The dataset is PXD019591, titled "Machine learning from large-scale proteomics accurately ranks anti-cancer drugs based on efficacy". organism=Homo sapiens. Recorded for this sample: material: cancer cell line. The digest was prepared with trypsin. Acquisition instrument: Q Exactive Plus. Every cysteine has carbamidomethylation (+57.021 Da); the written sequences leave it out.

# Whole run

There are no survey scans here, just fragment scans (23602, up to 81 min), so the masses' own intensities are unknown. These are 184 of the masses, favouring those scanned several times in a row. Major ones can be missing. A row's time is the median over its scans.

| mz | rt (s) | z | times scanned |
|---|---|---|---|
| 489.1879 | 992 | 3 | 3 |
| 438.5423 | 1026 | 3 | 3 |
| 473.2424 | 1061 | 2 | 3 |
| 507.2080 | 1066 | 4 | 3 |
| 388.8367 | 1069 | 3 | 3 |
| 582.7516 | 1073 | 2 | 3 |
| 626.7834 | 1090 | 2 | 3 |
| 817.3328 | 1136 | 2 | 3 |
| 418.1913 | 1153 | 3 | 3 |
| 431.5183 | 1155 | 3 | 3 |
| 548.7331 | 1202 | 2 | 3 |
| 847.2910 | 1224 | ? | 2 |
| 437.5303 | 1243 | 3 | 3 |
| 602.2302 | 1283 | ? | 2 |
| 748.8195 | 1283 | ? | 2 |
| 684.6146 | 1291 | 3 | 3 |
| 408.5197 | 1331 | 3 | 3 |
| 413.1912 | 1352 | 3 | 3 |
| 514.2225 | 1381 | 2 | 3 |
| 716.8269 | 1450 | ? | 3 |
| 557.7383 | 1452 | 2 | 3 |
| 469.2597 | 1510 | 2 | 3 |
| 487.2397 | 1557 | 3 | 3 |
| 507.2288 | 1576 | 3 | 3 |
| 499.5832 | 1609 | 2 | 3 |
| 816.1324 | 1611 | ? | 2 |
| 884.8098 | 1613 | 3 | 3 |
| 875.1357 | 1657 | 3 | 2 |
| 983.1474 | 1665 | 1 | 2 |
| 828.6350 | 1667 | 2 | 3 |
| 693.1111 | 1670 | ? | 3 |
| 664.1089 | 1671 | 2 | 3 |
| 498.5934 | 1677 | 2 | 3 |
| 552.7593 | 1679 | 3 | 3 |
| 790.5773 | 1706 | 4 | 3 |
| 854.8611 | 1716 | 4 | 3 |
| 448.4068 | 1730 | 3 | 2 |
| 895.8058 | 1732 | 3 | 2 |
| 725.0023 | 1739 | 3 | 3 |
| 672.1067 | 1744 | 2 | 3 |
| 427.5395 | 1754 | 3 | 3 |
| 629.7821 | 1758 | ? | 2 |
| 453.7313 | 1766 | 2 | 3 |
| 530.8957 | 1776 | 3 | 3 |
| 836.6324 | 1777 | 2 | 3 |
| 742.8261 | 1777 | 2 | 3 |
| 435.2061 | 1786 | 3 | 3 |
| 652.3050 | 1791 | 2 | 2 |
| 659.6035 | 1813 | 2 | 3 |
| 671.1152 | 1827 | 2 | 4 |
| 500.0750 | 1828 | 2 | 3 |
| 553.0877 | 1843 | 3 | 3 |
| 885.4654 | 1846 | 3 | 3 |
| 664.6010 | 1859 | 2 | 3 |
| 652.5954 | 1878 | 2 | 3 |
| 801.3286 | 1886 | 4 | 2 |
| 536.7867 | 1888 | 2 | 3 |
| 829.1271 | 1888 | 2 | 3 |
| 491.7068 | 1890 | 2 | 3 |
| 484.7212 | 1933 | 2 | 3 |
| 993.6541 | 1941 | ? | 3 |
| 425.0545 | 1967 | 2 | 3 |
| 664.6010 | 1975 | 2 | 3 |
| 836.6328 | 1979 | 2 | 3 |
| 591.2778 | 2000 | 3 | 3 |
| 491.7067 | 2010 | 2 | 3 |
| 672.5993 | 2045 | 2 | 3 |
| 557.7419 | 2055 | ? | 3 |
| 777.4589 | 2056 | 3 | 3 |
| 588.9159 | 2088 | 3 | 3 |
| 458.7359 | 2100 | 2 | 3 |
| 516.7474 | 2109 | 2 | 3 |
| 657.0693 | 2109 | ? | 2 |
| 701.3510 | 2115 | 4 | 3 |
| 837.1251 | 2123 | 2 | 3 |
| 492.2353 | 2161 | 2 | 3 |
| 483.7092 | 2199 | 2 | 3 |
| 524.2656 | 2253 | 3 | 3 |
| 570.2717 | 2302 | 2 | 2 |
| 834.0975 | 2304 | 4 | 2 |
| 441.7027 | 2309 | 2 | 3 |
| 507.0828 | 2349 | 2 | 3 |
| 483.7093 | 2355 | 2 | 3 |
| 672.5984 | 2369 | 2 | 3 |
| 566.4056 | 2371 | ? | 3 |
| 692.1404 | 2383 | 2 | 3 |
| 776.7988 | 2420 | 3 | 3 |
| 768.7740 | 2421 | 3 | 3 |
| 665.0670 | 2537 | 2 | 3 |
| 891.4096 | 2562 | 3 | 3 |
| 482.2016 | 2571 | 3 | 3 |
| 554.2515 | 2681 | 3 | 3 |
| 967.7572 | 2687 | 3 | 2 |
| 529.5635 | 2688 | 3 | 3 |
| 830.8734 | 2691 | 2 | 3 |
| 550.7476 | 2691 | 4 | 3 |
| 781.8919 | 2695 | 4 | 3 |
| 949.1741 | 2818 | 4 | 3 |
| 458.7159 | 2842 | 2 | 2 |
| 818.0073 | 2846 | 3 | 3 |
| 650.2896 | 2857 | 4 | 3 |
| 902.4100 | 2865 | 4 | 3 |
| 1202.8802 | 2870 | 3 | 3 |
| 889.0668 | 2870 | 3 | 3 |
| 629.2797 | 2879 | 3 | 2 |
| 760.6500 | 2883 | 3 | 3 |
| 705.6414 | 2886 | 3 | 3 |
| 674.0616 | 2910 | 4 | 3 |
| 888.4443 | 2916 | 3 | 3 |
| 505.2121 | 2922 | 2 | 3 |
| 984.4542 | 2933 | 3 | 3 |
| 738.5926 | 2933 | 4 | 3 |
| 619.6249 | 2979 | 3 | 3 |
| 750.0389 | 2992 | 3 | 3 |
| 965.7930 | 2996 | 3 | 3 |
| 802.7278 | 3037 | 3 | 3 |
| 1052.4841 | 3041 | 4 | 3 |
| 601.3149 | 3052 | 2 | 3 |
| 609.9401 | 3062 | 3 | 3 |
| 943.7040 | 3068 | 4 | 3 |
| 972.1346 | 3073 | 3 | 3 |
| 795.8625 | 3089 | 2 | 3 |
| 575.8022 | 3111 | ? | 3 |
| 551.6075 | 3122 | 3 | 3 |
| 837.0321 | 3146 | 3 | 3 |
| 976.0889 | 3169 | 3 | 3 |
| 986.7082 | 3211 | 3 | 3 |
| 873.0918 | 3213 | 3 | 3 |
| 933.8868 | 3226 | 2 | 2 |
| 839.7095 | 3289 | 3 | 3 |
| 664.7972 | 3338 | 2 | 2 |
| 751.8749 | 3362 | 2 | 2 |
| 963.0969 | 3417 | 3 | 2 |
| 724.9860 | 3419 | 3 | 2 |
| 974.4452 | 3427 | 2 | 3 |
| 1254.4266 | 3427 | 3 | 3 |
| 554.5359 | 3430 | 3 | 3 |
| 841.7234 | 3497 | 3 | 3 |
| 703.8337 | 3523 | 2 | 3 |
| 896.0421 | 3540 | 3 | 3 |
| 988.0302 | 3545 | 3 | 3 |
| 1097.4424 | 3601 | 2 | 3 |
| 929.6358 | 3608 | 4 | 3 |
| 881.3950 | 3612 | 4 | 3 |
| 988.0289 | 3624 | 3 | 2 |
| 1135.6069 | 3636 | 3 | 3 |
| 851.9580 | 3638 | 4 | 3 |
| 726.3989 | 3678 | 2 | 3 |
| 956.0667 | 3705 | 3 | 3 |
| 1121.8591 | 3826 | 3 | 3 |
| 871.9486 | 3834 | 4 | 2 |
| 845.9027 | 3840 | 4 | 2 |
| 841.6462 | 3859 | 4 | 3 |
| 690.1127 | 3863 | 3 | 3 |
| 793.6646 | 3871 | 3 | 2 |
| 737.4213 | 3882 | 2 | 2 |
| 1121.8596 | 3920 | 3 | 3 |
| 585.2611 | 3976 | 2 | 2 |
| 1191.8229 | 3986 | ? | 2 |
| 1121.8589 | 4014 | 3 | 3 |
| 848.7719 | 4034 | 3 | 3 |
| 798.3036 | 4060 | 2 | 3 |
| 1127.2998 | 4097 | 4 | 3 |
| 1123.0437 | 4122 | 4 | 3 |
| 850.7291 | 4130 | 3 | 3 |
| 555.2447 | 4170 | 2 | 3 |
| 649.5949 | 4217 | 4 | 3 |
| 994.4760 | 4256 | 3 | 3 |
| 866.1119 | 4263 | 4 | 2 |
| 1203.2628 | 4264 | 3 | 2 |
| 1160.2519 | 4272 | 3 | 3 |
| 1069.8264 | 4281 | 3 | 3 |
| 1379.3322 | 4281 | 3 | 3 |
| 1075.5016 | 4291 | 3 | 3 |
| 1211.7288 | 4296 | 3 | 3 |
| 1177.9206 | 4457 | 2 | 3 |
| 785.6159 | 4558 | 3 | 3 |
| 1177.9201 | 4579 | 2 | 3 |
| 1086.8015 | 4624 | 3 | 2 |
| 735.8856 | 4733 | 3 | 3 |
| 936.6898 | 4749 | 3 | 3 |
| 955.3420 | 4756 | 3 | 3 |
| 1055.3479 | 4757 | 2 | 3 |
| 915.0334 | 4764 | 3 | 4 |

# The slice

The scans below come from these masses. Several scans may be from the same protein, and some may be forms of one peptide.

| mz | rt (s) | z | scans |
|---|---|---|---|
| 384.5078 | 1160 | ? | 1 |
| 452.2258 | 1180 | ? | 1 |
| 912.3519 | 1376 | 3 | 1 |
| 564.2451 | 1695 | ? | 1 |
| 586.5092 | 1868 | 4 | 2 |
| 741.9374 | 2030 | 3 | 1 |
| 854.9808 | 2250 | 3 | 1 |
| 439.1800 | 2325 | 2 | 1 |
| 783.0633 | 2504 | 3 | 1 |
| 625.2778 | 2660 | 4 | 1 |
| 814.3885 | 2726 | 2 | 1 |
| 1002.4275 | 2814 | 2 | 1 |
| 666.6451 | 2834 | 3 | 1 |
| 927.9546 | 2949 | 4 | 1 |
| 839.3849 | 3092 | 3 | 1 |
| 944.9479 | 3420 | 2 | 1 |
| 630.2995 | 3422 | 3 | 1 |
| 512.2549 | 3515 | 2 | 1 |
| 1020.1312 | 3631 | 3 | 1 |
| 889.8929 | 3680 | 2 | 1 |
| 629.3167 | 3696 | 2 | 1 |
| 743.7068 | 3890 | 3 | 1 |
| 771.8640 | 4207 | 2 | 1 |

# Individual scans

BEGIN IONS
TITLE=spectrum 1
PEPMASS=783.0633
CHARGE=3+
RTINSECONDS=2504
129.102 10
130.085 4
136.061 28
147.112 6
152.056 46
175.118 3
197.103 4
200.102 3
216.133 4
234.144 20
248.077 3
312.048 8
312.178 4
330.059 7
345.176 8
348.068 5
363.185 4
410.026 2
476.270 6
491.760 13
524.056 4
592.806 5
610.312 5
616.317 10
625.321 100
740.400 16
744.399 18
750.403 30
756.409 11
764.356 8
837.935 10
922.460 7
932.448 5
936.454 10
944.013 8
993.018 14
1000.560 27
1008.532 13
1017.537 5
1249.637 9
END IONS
Ions assigned:
- 147.11: y1
- 234.14: y2
- 363.19: y3
- 476.27: y4
- 1000.56: y9
- 491.76: b9^2
- 936.45: b17^2
- 129.10: y1-18
- 130.09: y1-17
- 216.13: y2-18
- 345.18: y3-18
- 197.10: b2-17
- 1249.64: b12-98
- 625.32: b12-98^2
- 764.36: b14-18^2
- 837.94: b16-98^2
- 944.01: b18-98^2
- 1008.53: b19-98^2
- 750.40: prec-98^3
Best candidate: GRLPNNSSRPST[+79.9663]PTINVLESK, probability 0.70; GRLPNNSSRPS[+79.9663]TPTINVLESK, probability 0.20
These differ only in where the modification sits.
From: Histone-lysine N-methyltransferase EZH2 (EZH2, Q15910)

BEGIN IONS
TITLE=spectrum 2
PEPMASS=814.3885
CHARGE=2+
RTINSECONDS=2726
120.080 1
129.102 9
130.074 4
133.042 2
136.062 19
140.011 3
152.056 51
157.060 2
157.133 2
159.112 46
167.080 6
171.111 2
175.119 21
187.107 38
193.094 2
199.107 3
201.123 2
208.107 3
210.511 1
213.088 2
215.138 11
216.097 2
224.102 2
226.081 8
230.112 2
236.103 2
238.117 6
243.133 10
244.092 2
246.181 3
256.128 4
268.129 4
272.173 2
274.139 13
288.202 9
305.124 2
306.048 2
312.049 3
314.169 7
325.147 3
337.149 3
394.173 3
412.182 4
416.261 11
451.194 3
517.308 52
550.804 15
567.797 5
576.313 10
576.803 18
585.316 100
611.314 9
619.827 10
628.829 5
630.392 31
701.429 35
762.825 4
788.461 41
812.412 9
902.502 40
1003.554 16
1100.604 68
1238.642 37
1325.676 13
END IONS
Ions assigned:
- 175.12: y1
- 288.20: y2
- 416.26: y3
- 517.31: y4
- 630.39: y5
- 701.43: y6
- 788.46: y7
- 902.50: y8
- 1003.55: y9
- 1100.60: y10
- 550.80: y10^2
- 187.11: b2
- 274.14: b3
- 585.32: y11-98^2
- 628.83: y12-98^2
- 256.13: b3-18
- 159.11: a2
- 171.11: int(PT-28)
- 199.11: int(PT)
- 215.14: int(IT)
- 216.10: int(TN)
- 230.11: int(TQ)
Best candidate: SVSSS[+79.9663]PTNSAITQLR, probability 0.95
From: Zinc finger E-box-binding homeobox 2 (ZEB2, O60315)

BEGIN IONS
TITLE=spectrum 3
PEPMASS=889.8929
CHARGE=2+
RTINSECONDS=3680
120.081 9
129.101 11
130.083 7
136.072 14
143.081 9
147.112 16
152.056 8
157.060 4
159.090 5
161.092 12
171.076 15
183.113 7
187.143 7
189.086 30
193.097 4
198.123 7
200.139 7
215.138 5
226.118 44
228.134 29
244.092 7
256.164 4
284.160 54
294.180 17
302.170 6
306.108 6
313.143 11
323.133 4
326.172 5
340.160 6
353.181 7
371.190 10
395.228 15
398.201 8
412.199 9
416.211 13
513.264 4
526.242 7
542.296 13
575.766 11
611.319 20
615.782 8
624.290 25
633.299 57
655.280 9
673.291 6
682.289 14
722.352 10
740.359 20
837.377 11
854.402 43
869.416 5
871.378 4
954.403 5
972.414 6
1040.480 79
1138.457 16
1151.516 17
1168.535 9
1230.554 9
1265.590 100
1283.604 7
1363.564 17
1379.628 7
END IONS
Ions assigned:
- 147.11: y1
- 294.18: y2
- 395.23: y3
- 542.30: y4
- 1138.46: y8
- 1363.56: y10
- 682.29: y10^2
- 189.09: b2
- 302.17: b3
- 416.21: b4
- 513.26: b5
- 129.10: y1-18
- 611.32: y5-98
- 740.36: y6-98
- 854.40: y7-98
- 1040.48: y8-98
- 1168.54: y9-98
- 1265.59: y10-98
- 633.30: y10-98^2
- 1379.63: y11-98
- 837.38: y13-18^2
- 171.08: b2-18
- 284.16: b3-18
- 398.20: b4-18
- 161.09: a2
- 187.14: int(TL-28)
- 198.12: int(PQ-28)
- 200.14: int(LN-28)
- 215.14: int(TL)
- 226.12: int(PQ)
- 228.13: int(LN)
- 244.09: int(NE)
- 340.16: int(NPQ)
- 412.20: int(PQW)
- 526.24: int(NPQW)
- 655.28: int(PQWNE)
- 120.08: imm(F)
- 159.09: imm(W)
Best candidate: STLNPQWNES[+79.9663]FTFK, probability 0.99
From: Protein kinase C alpha type (PRKCA, P17252)

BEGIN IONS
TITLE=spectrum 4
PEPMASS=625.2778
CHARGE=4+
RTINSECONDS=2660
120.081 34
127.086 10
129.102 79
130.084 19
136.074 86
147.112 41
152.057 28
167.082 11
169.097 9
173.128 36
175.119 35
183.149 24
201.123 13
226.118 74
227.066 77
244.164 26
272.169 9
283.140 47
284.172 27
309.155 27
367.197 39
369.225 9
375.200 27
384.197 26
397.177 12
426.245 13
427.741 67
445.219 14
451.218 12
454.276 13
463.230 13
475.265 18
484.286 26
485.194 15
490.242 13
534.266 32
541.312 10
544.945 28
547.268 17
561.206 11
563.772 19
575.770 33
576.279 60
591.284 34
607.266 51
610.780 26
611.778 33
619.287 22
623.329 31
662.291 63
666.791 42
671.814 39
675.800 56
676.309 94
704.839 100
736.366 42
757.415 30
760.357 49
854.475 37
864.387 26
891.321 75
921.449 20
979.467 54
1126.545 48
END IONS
Ions assigned:
- 147.11: y1
- 284.17: y2
- 484.29: y4
- 736.37: y6
- 979.47: y8
- 490.24: y8^2
- 1126.55: y9
- 563.77: y9^2
- 451.22: y11^3
- 704.84: y12^2
- 169.10: b2
- 561.21: b6
- 891.32: b10
- 129.10: y1-18
- 130.08: y1-17
- 619.29: y10-17^2
- 760.36: y13-17^2
- 309.16: b4-98
- 463.23: b6-98
- 534.27: b7-98
- 591.28: b8-98
- 864.39: b11-98
- 226.12: int(PGA)
- 283.14: int(QGP)
- 485.19: int(PGAGSD)
- 120.08: imm(F)
Best candidate: APAS[+79.9663]PGAGSDAQGPQFGWDHSLHK, probability 0.99
From: DDB1- and CUL4-associated factor 12 (DCAF12, Q5T6F0)

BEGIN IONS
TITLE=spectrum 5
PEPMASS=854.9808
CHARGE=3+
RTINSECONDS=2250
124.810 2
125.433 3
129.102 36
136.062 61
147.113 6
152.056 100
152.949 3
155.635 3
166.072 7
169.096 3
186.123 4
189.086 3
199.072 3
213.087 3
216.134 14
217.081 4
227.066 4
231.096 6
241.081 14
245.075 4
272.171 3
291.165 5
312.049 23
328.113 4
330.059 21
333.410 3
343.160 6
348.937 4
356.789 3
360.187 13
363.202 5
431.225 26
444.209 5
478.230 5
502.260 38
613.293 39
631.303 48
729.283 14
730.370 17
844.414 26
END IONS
Ions assigned:
- 147.11: y1
- 291.17: y3
- 729.28: y7
- 216.13: b2
- 363.20: b3
- 478.23: b4
- 129.10: y1-18
- 186.12: y2-18
- 360.19: y4-98
- 431.23: y5-98
- 502.26: y6-98
- 631.30: y7-98
- 730.37: y8-98
- 844.41: y9-98
- 343.16: int(ENV)
- 444.21: int(TENV)
Best candidate: SKFDS[+79.9663]DEEEEDTENVEAAS[+79.9663]SGK, probability 0.75; SKFDSDEEEEDT[+79.9663]ENVEAAS[+79.9663]SGK, probability 0.10; SKFDS[+79.9663]DEEEEDTENVEAASS[+79.9663]GK, probability 0.10
These differ only in where the modification sits.
From: Arginine/serine-rich protein PNISR (PNISR, Q8TF01)

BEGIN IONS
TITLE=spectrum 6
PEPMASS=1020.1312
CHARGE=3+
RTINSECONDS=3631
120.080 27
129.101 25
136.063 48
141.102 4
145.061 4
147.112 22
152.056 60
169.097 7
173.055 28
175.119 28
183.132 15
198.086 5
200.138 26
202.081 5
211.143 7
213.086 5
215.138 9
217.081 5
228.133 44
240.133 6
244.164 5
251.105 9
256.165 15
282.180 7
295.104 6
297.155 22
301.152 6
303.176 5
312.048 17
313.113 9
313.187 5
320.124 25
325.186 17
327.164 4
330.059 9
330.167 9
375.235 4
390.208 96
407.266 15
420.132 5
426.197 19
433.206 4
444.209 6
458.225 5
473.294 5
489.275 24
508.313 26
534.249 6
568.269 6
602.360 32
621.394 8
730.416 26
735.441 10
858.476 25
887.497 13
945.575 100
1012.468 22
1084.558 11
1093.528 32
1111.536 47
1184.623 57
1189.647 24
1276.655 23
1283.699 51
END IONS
Ions assigned:
- 147.11: y1
- 407.27: y3
- 508.31: y4
- 621.39: y5
- 735.44: y6
- 945.58: y8
- 473.29: y8^2
- 1189.65: y10
- 1012.47: b10
- 1111.54: b11
- 129.10: y1-18
- 1093.53: b11-18
- 301.15: int(NSV)
- 325.19: int(PLN)
- 120.08: imm(F)
Best candidate: ASSISLDHNSVSSSS[+79.9663]ENSDEPLNLTFIK, probability 0.30; ASSISLDHNSVSSS[+79.9663]SENSDEPLNLTFIK, probability 0.25; ASSISLDHNSVSS[+79.9663]SSENSDEPLNLTFIK, probability 0.15; ASSISLDHNSVS[+79.9663]SSSENSDEPLNLTFIK, probability 0.10
These differ only in where the modification sits.
From: Zinc finger E-box-binding homeobox 2 (ZEB2, O60315)

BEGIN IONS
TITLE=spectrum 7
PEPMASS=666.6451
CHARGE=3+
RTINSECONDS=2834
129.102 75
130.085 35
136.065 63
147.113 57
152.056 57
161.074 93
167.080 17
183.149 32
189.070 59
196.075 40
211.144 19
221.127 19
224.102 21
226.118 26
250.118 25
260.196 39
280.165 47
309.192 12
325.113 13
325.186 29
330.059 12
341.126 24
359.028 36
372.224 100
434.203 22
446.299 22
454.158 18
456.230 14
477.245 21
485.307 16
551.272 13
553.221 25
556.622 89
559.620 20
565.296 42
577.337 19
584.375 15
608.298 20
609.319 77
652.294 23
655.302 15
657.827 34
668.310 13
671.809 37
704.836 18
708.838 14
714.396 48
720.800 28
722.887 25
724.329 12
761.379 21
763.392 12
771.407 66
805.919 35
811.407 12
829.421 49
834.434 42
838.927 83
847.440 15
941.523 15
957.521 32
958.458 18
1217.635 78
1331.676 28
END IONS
Ions assigned:
- 147.11: y1
- 260.20: y2
- 446.30: y4
- 577.34: y5
- 714.40: y6
- 829.42: y7
- 957.52: y8
- 1217.64: y10
- 609.32: y10^2
- 1331.68: y11
- 722.89: y12^2
- 771.41: y13^2
- 189.07: b2
- 129.10: y1-18
- 130.09: y1-17
- 280.17: y5-18^2
- 811.41: y7-18
- 657.83: y11-17^2
- 805.92: y14-98^2
- 161.07: a2
- 325.19: int(PIN)
Best candidate: GMTS[+79.9663]PINPYKDHMSVLK, probability 0.98
From: Zinc finger E-box-binding homeobox 2 (ZEB2, O60315)

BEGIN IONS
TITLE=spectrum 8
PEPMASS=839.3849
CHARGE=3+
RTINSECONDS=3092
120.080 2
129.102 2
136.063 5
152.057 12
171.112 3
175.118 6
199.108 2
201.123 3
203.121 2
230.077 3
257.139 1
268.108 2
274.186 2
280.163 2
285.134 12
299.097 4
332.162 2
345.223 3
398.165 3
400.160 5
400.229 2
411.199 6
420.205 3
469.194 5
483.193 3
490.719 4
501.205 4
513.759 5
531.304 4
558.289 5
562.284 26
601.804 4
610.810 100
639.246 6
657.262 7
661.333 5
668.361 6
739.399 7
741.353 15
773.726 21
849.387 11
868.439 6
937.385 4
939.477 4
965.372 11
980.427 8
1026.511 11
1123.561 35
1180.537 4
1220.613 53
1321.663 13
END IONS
Ions assigned:
- 175.12: y1
- 274.19: y2
- 345.22: y3
- 531.30: y4
- 668.36: y5
- 739.40: y6
- 868.44: y7
- 939.48: y8
- 1026.51: y9
- 513.76: y9^2
- 1123.56: y10
- 562.28: y10^2
- 1220.61: y11
- 610.81: y11^2
- 1321.66: y12
- 661.33: y12^2
- 285.13: b2
- 400.16: b3
- 501.21: b4
- 965.37: b8
- 483.19: b8^2
- 601.80: y11-18^2
- 657.26: b6-98
- 257.14: a2
- 937.39: a8
- 171.11: int(AV)
- 199.11: int(TP)
- 201.12: int(VT)
- 332.16: int(MVT)
- 120.08: imm(F)
Best candidate: FHDTSS[+79.9663]PLMVTPPSAEAHWAVR, probability 0.70; FHDTS[+79.9663]SPLMVTPPSAEAHWAVR, probability 0.25
These differ only in where the modification sits.
From: Epidermal growth factor receptor substrate 15-like 1 (EPS15L1, Q9UBC2)

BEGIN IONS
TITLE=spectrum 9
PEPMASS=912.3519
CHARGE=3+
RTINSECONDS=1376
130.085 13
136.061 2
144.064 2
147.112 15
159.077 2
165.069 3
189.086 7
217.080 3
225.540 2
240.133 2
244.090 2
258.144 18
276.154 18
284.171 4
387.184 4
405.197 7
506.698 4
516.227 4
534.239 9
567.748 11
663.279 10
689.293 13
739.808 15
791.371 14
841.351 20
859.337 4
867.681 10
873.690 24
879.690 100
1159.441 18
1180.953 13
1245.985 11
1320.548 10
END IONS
Ions assigned:
- 147.11: y1
- 276.15: y2
- 405.20: y3
- 534.24: y4
- 663.28: y5
- 791.37: y6
- 567.75: y9^2
- 1320.55: y11
- 689.29: y12^2
- 739.81: y13^2
- 217.08: b2
- 130.09: y1-17
- 258.14: y2-18
- 387.18: y3-18
- 516.23: y4-18
- 1159.44: b11-98
- 1245.99: b23-98^2
- 189.09: a2
- 879.69: prec-98^3
- 159.08: int(GT)
- 244.09: int(EN)
Best candidate: DTDS[+79.9663]DREAGTETGGENNDKEEEEK, probability 0.70; DTDSDREAGT[+79.9663]ETGGENNDKEEEEK, probability 0.15; DT[+79.9663]DSDREAGTETGGENNDKEEEEK, probability 0.05
These differ only in where the modification sits.
From: Histone-lysine N-methyltransferase EZH2 (EZH2, Q15910)

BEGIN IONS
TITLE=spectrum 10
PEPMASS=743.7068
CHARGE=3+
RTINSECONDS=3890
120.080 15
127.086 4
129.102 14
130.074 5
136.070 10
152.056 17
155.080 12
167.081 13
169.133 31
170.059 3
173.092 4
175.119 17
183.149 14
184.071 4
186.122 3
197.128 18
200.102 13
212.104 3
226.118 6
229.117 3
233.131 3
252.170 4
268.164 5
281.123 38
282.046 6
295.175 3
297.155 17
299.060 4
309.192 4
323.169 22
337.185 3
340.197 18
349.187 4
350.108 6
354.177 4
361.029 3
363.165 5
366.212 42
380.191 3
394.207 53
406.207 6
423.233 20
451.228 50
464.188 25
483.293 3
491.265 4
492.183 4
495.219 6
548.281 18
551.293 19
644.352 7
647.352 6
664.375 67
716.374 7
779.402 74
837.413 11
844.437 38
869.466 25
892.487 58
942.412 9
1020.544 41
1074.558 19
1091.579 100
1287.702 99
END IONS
Ions assigned:
- 175.12: y1
- 423.23: y3
- 551.29: y4
- 664.38: y5
- 779.40: y6
- 892.49: y7
- 1020.54: y8
- 1091.58: y9
- 1287.70: y11
- 644.35: y11^2
- 869.47: y16^2
- 282.05: b3
- 492.18: b5
- 942.41: b10
- 406.21: y3-17
- 647.35: y5-17
- 1074.56: y9-17
- 184.07: b3-98
- 281.12: b4-98
- 394.21: b5-98
- 491.27: b6-98
- 548.28: b7-98
- 716.37: b9-98
- 844.44: b10-98
- 464.19: a5
- 127.09: int(PG-28)
- 155.08: int(PG)
- 169.13: int(PV-28)
- 197.13: int(PV)
- 200.10: int(AQ)
- 226.12: int(QP)
- 229.12: int(LD)
- 268.16: int(LPG)
- 297.16: int(PAQ)
- 323.17: int(PGPA)
- 354.18: int(GPAQ)
- 451.23: int(PGPAQ)
- 120.08: imm(F)
Best candidate: GGS[+79.9663]PLPGPAQPVAQLDLQTFR, probability 0.99
From: Cyclin-O (CCNO, P22674)

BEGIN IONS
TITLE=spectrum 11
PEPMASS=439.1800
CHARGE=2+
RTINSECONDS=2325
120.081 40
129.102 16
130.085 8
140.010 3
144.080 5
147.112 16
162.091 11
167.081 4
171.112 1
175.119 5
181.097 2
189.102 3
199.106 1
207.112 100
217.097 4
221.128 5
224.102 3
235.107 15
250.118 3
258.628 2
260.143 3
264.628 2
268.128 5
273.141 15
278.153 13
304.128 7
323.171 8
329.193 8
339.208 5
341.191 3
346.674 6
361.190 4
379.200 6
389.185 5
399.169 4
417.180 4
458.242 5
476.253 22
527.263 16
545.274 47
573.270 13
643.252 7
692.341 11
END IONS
Ions assigned:
- 147.11: y1
- 278.15: y2
- 379.20: y3
- 476.25: y4
- 643.25: y5
- 235.11: b2
- 129.10: y1-18
- 130.09: y1-17
- 260.14: y2-18
- 361.19: y3-18
- 458.24: y4-18
- 545.27: y5-98
- 273.14: y5-98^2
- 692.34: y6-98
- 346.67: y6-98^2
- 217.10: b2-18
- 304.13: b3-98
- 207.11: a2
- 171.11: int(PT-28)
- 181.10: int(PT-18)
- 199.11: int(PT)
- 120.08: imm(F)
Best candidate: SFS[+79.9663]PTMK, probability 0.99
From: Protein strawberry notch homolog 1 (SBNO1, A3KN83)

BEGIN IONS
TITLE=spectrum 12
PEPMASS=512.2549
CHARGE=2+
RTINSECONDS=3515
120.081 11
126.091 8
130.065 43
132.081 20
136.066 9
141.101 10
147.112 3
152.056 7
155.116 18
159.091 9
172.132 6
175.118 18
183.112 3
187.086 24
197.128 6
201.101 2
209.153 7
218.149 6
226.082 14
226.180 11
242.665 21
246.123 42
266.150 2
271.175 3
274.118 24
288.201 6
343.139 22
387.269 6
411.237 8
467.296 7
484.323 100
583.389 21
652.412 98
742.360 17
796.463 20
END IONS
Ions assigned:
- 175.12: y1
- 288.20: y2
- 387.27: y3
- 484.32: y4
- 242.67: y4^2
- 583.39: y5
- 274.12: b2
- 271.18: y2-17
- 467.30: y4-17
- 652.41: y6-98
- 343.14: b3-98
- 246.12: a2
- 197.13: int(VP)
- 159.09: imm(W)
Best candidate: SWS[+79.9663]VPVIR, probability 0.99
From: DNA (cytosine-5)-methyltransferase 3A (DNMT3A, Q9Y6K1) (or a close relative)

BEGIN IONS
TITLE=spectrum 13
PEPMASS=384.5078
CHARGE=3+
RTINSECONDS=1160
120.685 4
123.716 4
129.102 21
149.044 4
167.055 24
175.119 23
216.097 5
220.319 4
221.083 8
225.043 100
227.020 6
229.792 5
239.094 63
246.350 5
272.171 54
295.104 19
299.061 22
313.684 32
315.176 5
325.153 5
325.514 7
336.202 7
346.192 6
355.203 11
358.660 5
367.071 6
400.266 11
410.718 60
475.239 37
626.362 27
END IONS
Ions assigned:
- 175.12: y1
- 272.17: y2
- 400.27: y3
- 626.36: y5
- 313.68: y5^2
- 216.10: b2
- 355.20: y6-98^2
Best candidate: SQET[+79.9663]PEKPR, probability 0.98
From: Male-specific lethal 1 homolog (MSL1, Q68DK7)

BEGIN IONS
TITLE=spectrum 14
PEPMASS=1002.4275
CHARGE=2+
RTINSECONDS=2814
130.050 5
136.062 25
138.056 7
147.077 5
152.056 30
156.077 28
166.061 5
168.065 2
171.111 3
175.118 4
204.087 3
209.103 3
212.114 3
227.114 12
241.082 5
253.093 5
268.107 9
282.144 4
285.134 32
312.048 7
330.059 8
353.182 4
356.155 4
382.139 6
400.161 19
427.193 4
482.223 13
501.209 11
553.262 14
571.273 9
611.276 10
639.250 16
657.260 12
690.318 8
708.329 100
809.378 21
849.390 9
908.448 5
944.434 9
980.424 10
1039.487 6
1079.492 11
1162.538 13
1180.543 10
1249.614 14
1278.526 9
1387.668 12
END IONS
Ions assigned:
- 156.08: y1
- 227.11: y2
- 356.16: y3
- 427.19: y4
- 611.28: y6
- 708.33: y7
- 809.38: y8
- 908.45: y9
- 1039.49: y10
- 1249.61: y12
- 285.13: b2
- 400.16: b3
- 501.21: b4
- 209.10: y2-18
- 690.32: y7-18
- 657.26: b6-98
- 1278.53: b11-18
- 253.09: int(HD)
- 282.14: int(PPS)
- 353.18: int(PPSA)
- 482.22: int(PPSAE)
- 553.26: int(PPSAEA)
Best candidate: FHDTSS[+79.9663]PLMVTPPSAEAH, probability 0.85; FHDTS[+79.9663]SPLMVTPPSAEAH, probability 0.15
These differ only in where the modification sits.
From: Epidermal growth factor receptor substrate 15-like 1 (EPS15L1, Q9UBC2)

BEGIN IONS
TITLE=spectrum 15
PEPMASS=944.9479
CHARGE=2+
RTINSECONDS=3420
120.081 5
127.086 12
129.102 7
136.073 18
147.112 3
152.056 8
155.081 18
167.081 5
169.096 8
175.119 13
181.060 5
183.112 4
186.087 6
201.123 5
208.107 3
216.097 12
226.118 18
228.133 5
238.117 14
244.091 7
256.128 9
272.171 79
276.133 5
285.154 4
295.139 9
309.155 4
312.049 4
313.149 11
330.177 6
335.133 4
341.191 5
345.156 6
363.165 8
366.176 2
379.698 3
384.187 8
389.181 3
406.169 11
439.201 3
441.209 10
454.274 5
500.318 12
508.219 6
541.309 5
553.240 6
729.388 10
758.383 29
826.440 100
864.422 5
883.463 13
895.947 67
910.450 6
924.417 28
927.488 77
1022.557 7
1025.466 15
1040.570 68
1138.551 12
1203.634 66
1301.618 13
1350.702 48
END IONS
Ions assigned:
- 175.12: y1
- 272.17: y2
- 924.42: y8
- 1025.47: y9
- 1138.55: y10
- 1301.62: y11
- 155.08: b2
- 226.12: b3
- 313.15: b4
- 441.21: b5
- 864.42: b8
- 341.19: y3-98
- 454.27: y4-98
- 541.31: y5-98
- 729.39: y7-98
- 826.44: y8-98
- 927.49: y9-98
- 1040.57: y10-98
- 1203.63: y11-98
- 1350.70: y12-98
- 208.11: b3-18
- 295.14: b4-18
- 127.09: a2
- 285.15: a4
- 895.95: prec-98^2
- 169.10: int(PA)
- 183.11: int(SL-18)
- 201.12: int(SL)
- 216.10: int(SQ)
- 238.12: int(PAS-18)
- 256.13: int(PAS)
- 276.13: int(QF)
- 345.16: int(SQF-18)
- 363.17: int(SQF)
- 384.19: int(PASQ)
- 120.08: imm(F)
Best candidate: GPASQFYITPSTSLS[+79.9663]PR, probability 0.99
From: YLP motif-containing protein 1 (YLPM1, P49750)

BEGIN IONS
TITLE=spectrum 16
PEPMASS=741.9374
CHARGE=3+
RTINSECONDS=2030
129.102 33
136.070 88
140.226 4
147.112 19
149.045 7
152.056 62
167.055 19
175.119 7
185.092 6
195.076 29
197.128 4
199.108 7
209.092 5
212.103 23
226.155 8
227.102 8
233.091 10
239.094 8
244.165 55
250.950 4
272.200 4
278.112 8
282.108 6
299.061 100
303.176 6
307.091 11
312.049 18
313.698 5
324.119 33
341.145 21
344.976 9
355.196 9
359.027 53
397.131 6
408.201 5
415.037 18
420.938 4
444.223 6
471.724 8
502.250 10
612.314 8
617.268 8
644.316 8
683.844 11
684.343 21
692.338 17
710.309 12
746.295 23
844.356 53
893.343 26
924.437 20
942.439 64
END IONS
Ions assigned:
- 147.11: y1
- 244.17: y2
- 502.25: y4
- 942.44: y8
- 471.72: y8^2
- 212.10: b2
- 341.15: b3
- 129.10: y1-18
- 226.16: y2-18
- 355.20: y3-18
- 924.44: y8-18
- 893.34: y15-98^2
- 195.08: b2-17
- 324.12: b3-17
Best candidate: NPEPDS[+79.9663]DEHT[+79.9663]PVEDEEPK, probability 0.90
From: NF-kappa-B-activating protein (NKAP, Q8N5F7)

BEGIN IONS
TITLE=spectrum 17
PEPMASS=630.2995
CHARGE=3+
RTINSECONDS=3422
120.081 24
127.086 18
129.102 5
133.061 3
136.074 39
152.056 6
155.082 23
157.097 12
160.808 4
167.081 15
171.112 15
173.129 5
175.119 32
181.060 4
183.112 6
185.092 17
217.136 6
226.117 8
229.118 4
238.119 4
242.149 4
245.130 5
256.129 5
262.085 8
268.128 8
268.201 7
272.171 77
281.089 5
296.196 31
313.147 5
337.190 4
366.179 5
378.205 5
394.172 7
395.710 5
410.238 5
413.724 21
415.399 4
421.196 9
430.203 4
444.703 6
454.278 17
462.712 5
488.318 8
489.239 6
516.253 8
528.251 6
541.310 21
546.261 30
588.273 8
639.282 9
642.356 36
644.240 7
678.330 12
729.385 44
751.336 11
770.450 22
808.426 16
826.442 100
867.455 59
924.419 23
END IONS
Same neutral mass as scan 15, at another charge and at about the same time. Shared peaks include that scan's b2, b3, b4, y1, y2 and y8.
Ions assigned:
- 175.12: y1
- 272.17: y2
- 639.28: y5
- 924.42: y8
- 462.71: y8^2
- 155.08: b2
- 226.12: b3
- 313.15: b4
- 588.27: b6
- 751.34: b7
- 454.28: y4-98
- 541.31: y5-98
- 642.36: y6-98
- 729.39: y7-98
- 826.44: y8-98
- 413.72: y8-98^2
- 867.46: y16-98^2
- 127.09: a2
- 157.10: int(PS-28)
- 167.08: int(PS-18)
- 185.09: int(PS)
- 238.12: int(PAS-18)
- 256.13: int(PAS)
- 281.09: int(LS[+79.9663])
- 120.08: imm(F)
- 136.07: imm(Y)
Best candidate: GPASQFYITPSTSLS[+79.9663]PR, probability 0.98
From: YLP motif-containing protein 1 (YLPM1, P49750)

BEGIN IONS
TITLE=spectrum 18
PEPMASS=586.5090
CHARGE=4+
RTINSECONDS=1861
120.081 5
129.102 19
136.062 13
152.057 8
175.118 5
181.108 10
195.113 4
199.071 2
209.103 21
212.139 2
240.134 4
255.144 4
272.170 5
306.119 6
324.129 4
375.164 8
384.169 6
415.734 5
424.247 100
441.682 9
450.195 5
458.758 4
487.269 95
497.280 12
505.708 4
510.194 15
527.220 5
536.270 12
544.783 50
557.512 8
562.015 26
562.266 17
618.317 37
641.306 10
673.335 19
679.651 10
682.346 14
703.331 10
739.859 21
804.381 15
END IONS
Ions assigned: nothing assigned
Best candidate: not identified

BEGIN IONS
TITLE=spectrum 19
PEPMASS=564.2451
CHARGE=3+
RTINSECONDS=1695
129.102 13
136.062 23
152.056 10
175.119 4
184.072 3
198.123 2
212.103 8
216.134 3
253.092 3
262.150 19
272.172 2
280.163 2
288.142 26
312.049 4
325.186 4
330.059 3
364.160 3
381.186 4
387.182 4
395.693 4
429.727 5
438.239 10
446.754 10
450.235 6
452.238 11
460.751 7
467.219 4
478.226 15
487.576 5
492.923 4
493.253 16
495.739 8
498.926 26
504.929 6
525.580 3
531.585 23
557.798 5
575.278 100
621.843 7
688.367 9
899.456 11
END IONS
Ions assigned:
- 175.12: y1
- 262.15: y2
- 478.23: y4
- 575.28: y5
- 288.14: y5^2
- 688.37: y6
- 899.46: y8
- 450.24: y8^2
- 557.80: y10^2
- 621.84: y11^2
- 184.07: b2-98
- 531.59: prec-98^3
- 198.12: int(KS-18)
- 212.10: int(PN)
- 216.13: int(KS)
- 325.19: int(PNL)
Best candidate: S[+79.9663]NS[+79.9663]KSKPNLPSESR, probability 0.98
From: Serine/arginine-rich splicing factor 4 (SRSF4, Q08170)

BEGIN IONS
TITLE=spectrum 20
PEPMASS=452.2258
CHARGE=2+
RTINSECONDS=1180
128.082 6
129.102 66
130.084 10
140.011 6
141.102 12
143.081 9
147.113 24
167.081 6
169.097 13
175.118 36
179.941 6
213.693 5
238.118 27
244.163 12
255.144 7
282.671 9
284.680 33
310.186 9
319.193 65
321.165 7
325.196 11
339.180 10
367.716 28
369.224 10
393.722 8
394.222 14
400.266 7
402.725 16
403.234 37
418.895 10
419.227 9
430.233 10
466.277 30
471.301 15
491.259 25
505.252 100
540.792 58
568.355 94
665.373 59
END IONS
Ions assigned:
- 147.11: y1
- 244.16: y2
- 400.27: y3
- 471.30: y4
- 568.36: y5
- 284.68: y5^2
- 169.10: b2
- 129.10: y1-18
- 319.19: y6-98^2
- 367.72: y7-98^2
- 238.12: b3-98
- 141.10: a2
- 403.23: prec-98^2
- 325.20: int(PAR)
Best candidate: APS[+79.9663]PARPK, probability 0.99
From: Microtubule cross-linking factor 2 (MTCL2, O94964)

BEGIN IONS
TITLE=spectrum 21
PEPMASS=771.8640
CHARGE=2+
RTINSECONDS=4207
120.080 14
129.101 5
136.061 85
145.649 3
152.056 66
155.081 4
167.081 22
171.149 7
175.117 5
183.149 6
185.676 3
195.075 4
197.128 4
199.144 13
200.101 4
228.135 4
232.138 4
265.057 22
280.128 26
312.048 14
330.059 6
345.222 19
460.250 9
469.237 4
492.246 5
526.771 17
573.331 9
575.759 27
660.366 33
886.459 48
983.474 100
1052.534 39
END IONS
Ions assigned:
- 175.12: y1
- 232.14: y2
- 345.22: y3
- 460.25: y4
- 573.33: y5
- 660.37: y6
- 886.46: y8
- 575.76: y10^2
- 280.13: b3
- 1052.53: y10-98
- 526.77: y10-98^2
- 155.08: a2
Best candidate: [-17.0265]-QAPLPS[+79.9663]PESLDLGR, probability 0.99
From: Nuclear factor of activated T-cells, cytoplasmic 3 (NFATC3, Q12968)

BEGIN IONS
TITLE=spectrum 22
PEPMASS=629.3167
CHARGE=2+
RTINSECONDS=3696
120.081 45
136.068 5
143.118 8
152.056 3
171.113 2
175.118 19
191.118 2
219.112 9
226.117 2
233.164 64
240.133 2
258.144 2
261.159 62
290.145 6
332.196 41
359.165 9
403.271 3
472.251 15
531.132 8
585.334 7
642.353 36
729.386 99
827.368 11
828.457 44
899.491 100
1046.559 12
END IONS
Ions assigned:
- 175.12: y1
- 290.15: y2
- 827.37: y7
- 261.16: b2
- 332.20: b3
- 359.17: y3-98
- 472.25: y4-98
- 585.33: y5-98
- 642.35: y6-98
- 729.39: y7-98
- 828.46: y8-98
- 899.49: y9-98
- 1046.56: y10-98
- 233.16: a2
- 143.12: int(AV-28)
- 171.11: int(AV)
- 191.12: int(FA-28)
- 219.11: int(FA)
- 240.13: int(AVS-18)
- 258.14: int(AVS)
- 120.08: imm(F)
Best candidate: IFAVSGLIS[+79.9663]DR, probability 0.99
From: E3 ubiquitin-protein ligase RNF220 (RNF220, Q5VTB9)

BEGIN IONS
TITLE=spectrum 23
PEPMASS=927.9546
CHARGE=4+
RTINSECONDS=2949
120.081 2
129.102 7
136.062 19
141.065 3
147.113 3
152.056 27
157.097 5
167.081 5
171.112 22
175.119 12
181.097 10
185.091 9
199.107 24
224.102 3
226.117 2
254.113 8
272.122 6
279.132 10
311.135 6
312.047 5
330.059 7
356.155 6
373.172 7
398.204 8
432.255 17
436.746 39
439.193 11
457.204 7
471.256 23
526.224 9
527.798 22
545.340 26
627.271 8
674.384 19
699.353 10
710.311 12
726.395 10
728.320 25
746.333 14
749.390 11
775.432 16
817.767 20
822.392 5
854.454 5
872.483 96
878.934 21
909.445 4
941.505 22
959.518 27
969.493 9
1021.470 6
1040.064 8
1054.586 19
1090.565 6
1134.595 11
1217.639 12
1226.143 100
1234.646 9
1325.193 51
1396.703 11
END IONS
Ions assigned:
- 175.12: y1
- 432.26: y4
- 545.34: y5
- 674.38: y6
- 775.43: y7
- 872.48: y8
- 436.75: y8^2
- 941.51: y9-98
- 1021.47: y9-18
- 471.26: y9-98^2
- 1054.59: y10-98
- 527.80: y10-98^2
- 726.40: y14-98^2
- 1040.06: y20-98^2
- 1226.14: y24-98^2
- 1325.19: y26-98^2
- 356.16: b5-18
- 457.20: b6-18
- 746.33: b9-18
- 157.10: int(PS-28)
- 167.08: int(PS-18)
- 171.11: int(AV)
- 181.10: int(TP-18)
- 185.09: int(PS)
- 199.11: int(TP)
- 254.11: int(PSS-18)
- 272.12: int(PSS)
- 373.17: int(TPSS)
- 398.20: int(PTAQ)
Best candidate: GGASTTSTTPTPTPSSTSTSRPVPTAQLS[+79.9663]PTEISAVR, probability 0.90
From: Nucleolar protein 4-like (NOL4L, Q96MY1)

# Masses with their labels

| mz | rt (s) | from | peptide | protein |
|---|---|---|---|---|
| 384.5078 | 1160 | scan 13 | SQET[+79.9663]PEKPR | MSL1 |
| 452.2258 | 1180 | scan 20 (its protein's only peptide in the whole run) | APS[+79.9663]PARPK | MTCL2 (rests on one peptide) |
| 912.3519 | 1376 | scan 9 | DTDS[+79.9663]DREAGTETGGENNDKEEEEK (site uncertain) | EZH2 |
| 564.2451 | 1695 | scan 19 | S[+79.9663]NS[+79.9663]KSKPNLPSESR | SRSF4 |
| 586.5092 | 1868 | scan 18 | unlabelled | - |
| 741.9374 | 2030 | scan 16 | NPEPDS[+79.9663]DEHT[+79.9663]PVEDEEPK | NKAP |
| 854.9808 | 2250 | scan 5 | SKFDS[+79.9663]DEEEEDTENVEAAS[+79.9663]SGK (site uncertain) | PNISR |
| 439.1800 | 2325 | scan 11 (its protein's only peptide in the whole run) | SFS[+79.9663]PTMK | SBNO1 (rests on one peptide) |
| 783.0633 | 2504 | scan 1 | GRLPNNSSRPST[+79.9663]PTINVLESK (site uncertain) | EZH2 |
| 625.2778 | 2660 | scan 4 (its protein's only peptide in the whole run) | APAS[+79.9663]PGAGSDAQGPQFGWDHSLHK | DCAF12 (rests on one peptide) |
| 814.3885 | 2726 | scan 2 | SVSSS[+79.9663]PTNSAITQLR | ZEB2 |
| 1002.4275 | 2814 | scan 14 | FHDTSS[+79.9663]PLMVTPPSAEAH (site uncertain) | EPS15L1 |
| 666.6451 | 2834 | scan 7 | GMTS[+79.9663]PINPYKDHMSVLK | ZEB2 |
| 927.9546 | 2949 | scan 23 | GGASTTSTTPTPTPSSTSTSRPVPTAQLS[+79.9663]PTEISAVR | NOL4L |
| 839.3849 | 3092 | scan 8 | FHDTSS[+79.9663]PLMVTPPSAEAHWAVR (site uncertain) | EPS15L1 |
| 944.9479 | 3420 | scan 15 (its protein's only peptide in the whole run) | GPASQFYITPSTSLS[+79.9663]PR | YLPM1 (rests on one peptide) |
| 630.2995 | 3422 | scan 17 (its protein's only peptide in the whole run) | GPASQFYITPSTSLS[+79.9663]PR | YLPM1 (rests on one peptide) |
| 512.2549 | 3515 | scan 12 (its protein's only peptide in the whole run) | SWS[+79.9663]VPVIR | DNMT3A (or a close relative) (rests on one peptide) |
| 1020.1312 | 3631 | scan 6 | ASSISLDHNSVSSSS[+79.9663]ENSDEPLNLTFIK (site uncertain) | ZEB2 |
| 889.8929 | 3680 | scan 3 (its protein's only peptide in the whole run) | STLNPQWNES[+79.9663]FTFK | PRKCA (rests on one peptide) |
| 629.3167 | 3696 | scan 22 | IFAVSGLIS[+79.9663]DR | RNF220 |
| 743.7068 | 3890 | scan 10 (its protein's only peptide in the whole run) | GGS[+79.9663]PLPGPAQPVAQLDLQTFR | CCNO (rests on one peptide) |
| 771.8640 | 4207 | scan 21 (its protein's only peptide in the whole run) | [-17.0265]-QAPLPS[+79.9663]PESLDLGR | NFATC3 (rests on one peptide) |

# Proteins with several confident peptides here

- Scans 1 and 9: 2 peptides of Histone-lysine N-methyltransferase EZH2 (EZH2, Q15910). These scans cover residues 356-400 of its 746 residues.
- Scans 2, 6 and 7: 3 peptides of Zinc finger E-box-binding homeobox 2 (ZEB2, O60315). These scans cover residues 356-370, 644-660 and 839-866 of its 1214 residues.
- Scans 8 and 14: 2 peptides of Epidermal growth factor receptor substrate 15-like 1 (EPS15L1, Q9UBC2). These scans cover residues 103-124 of its 864 residues.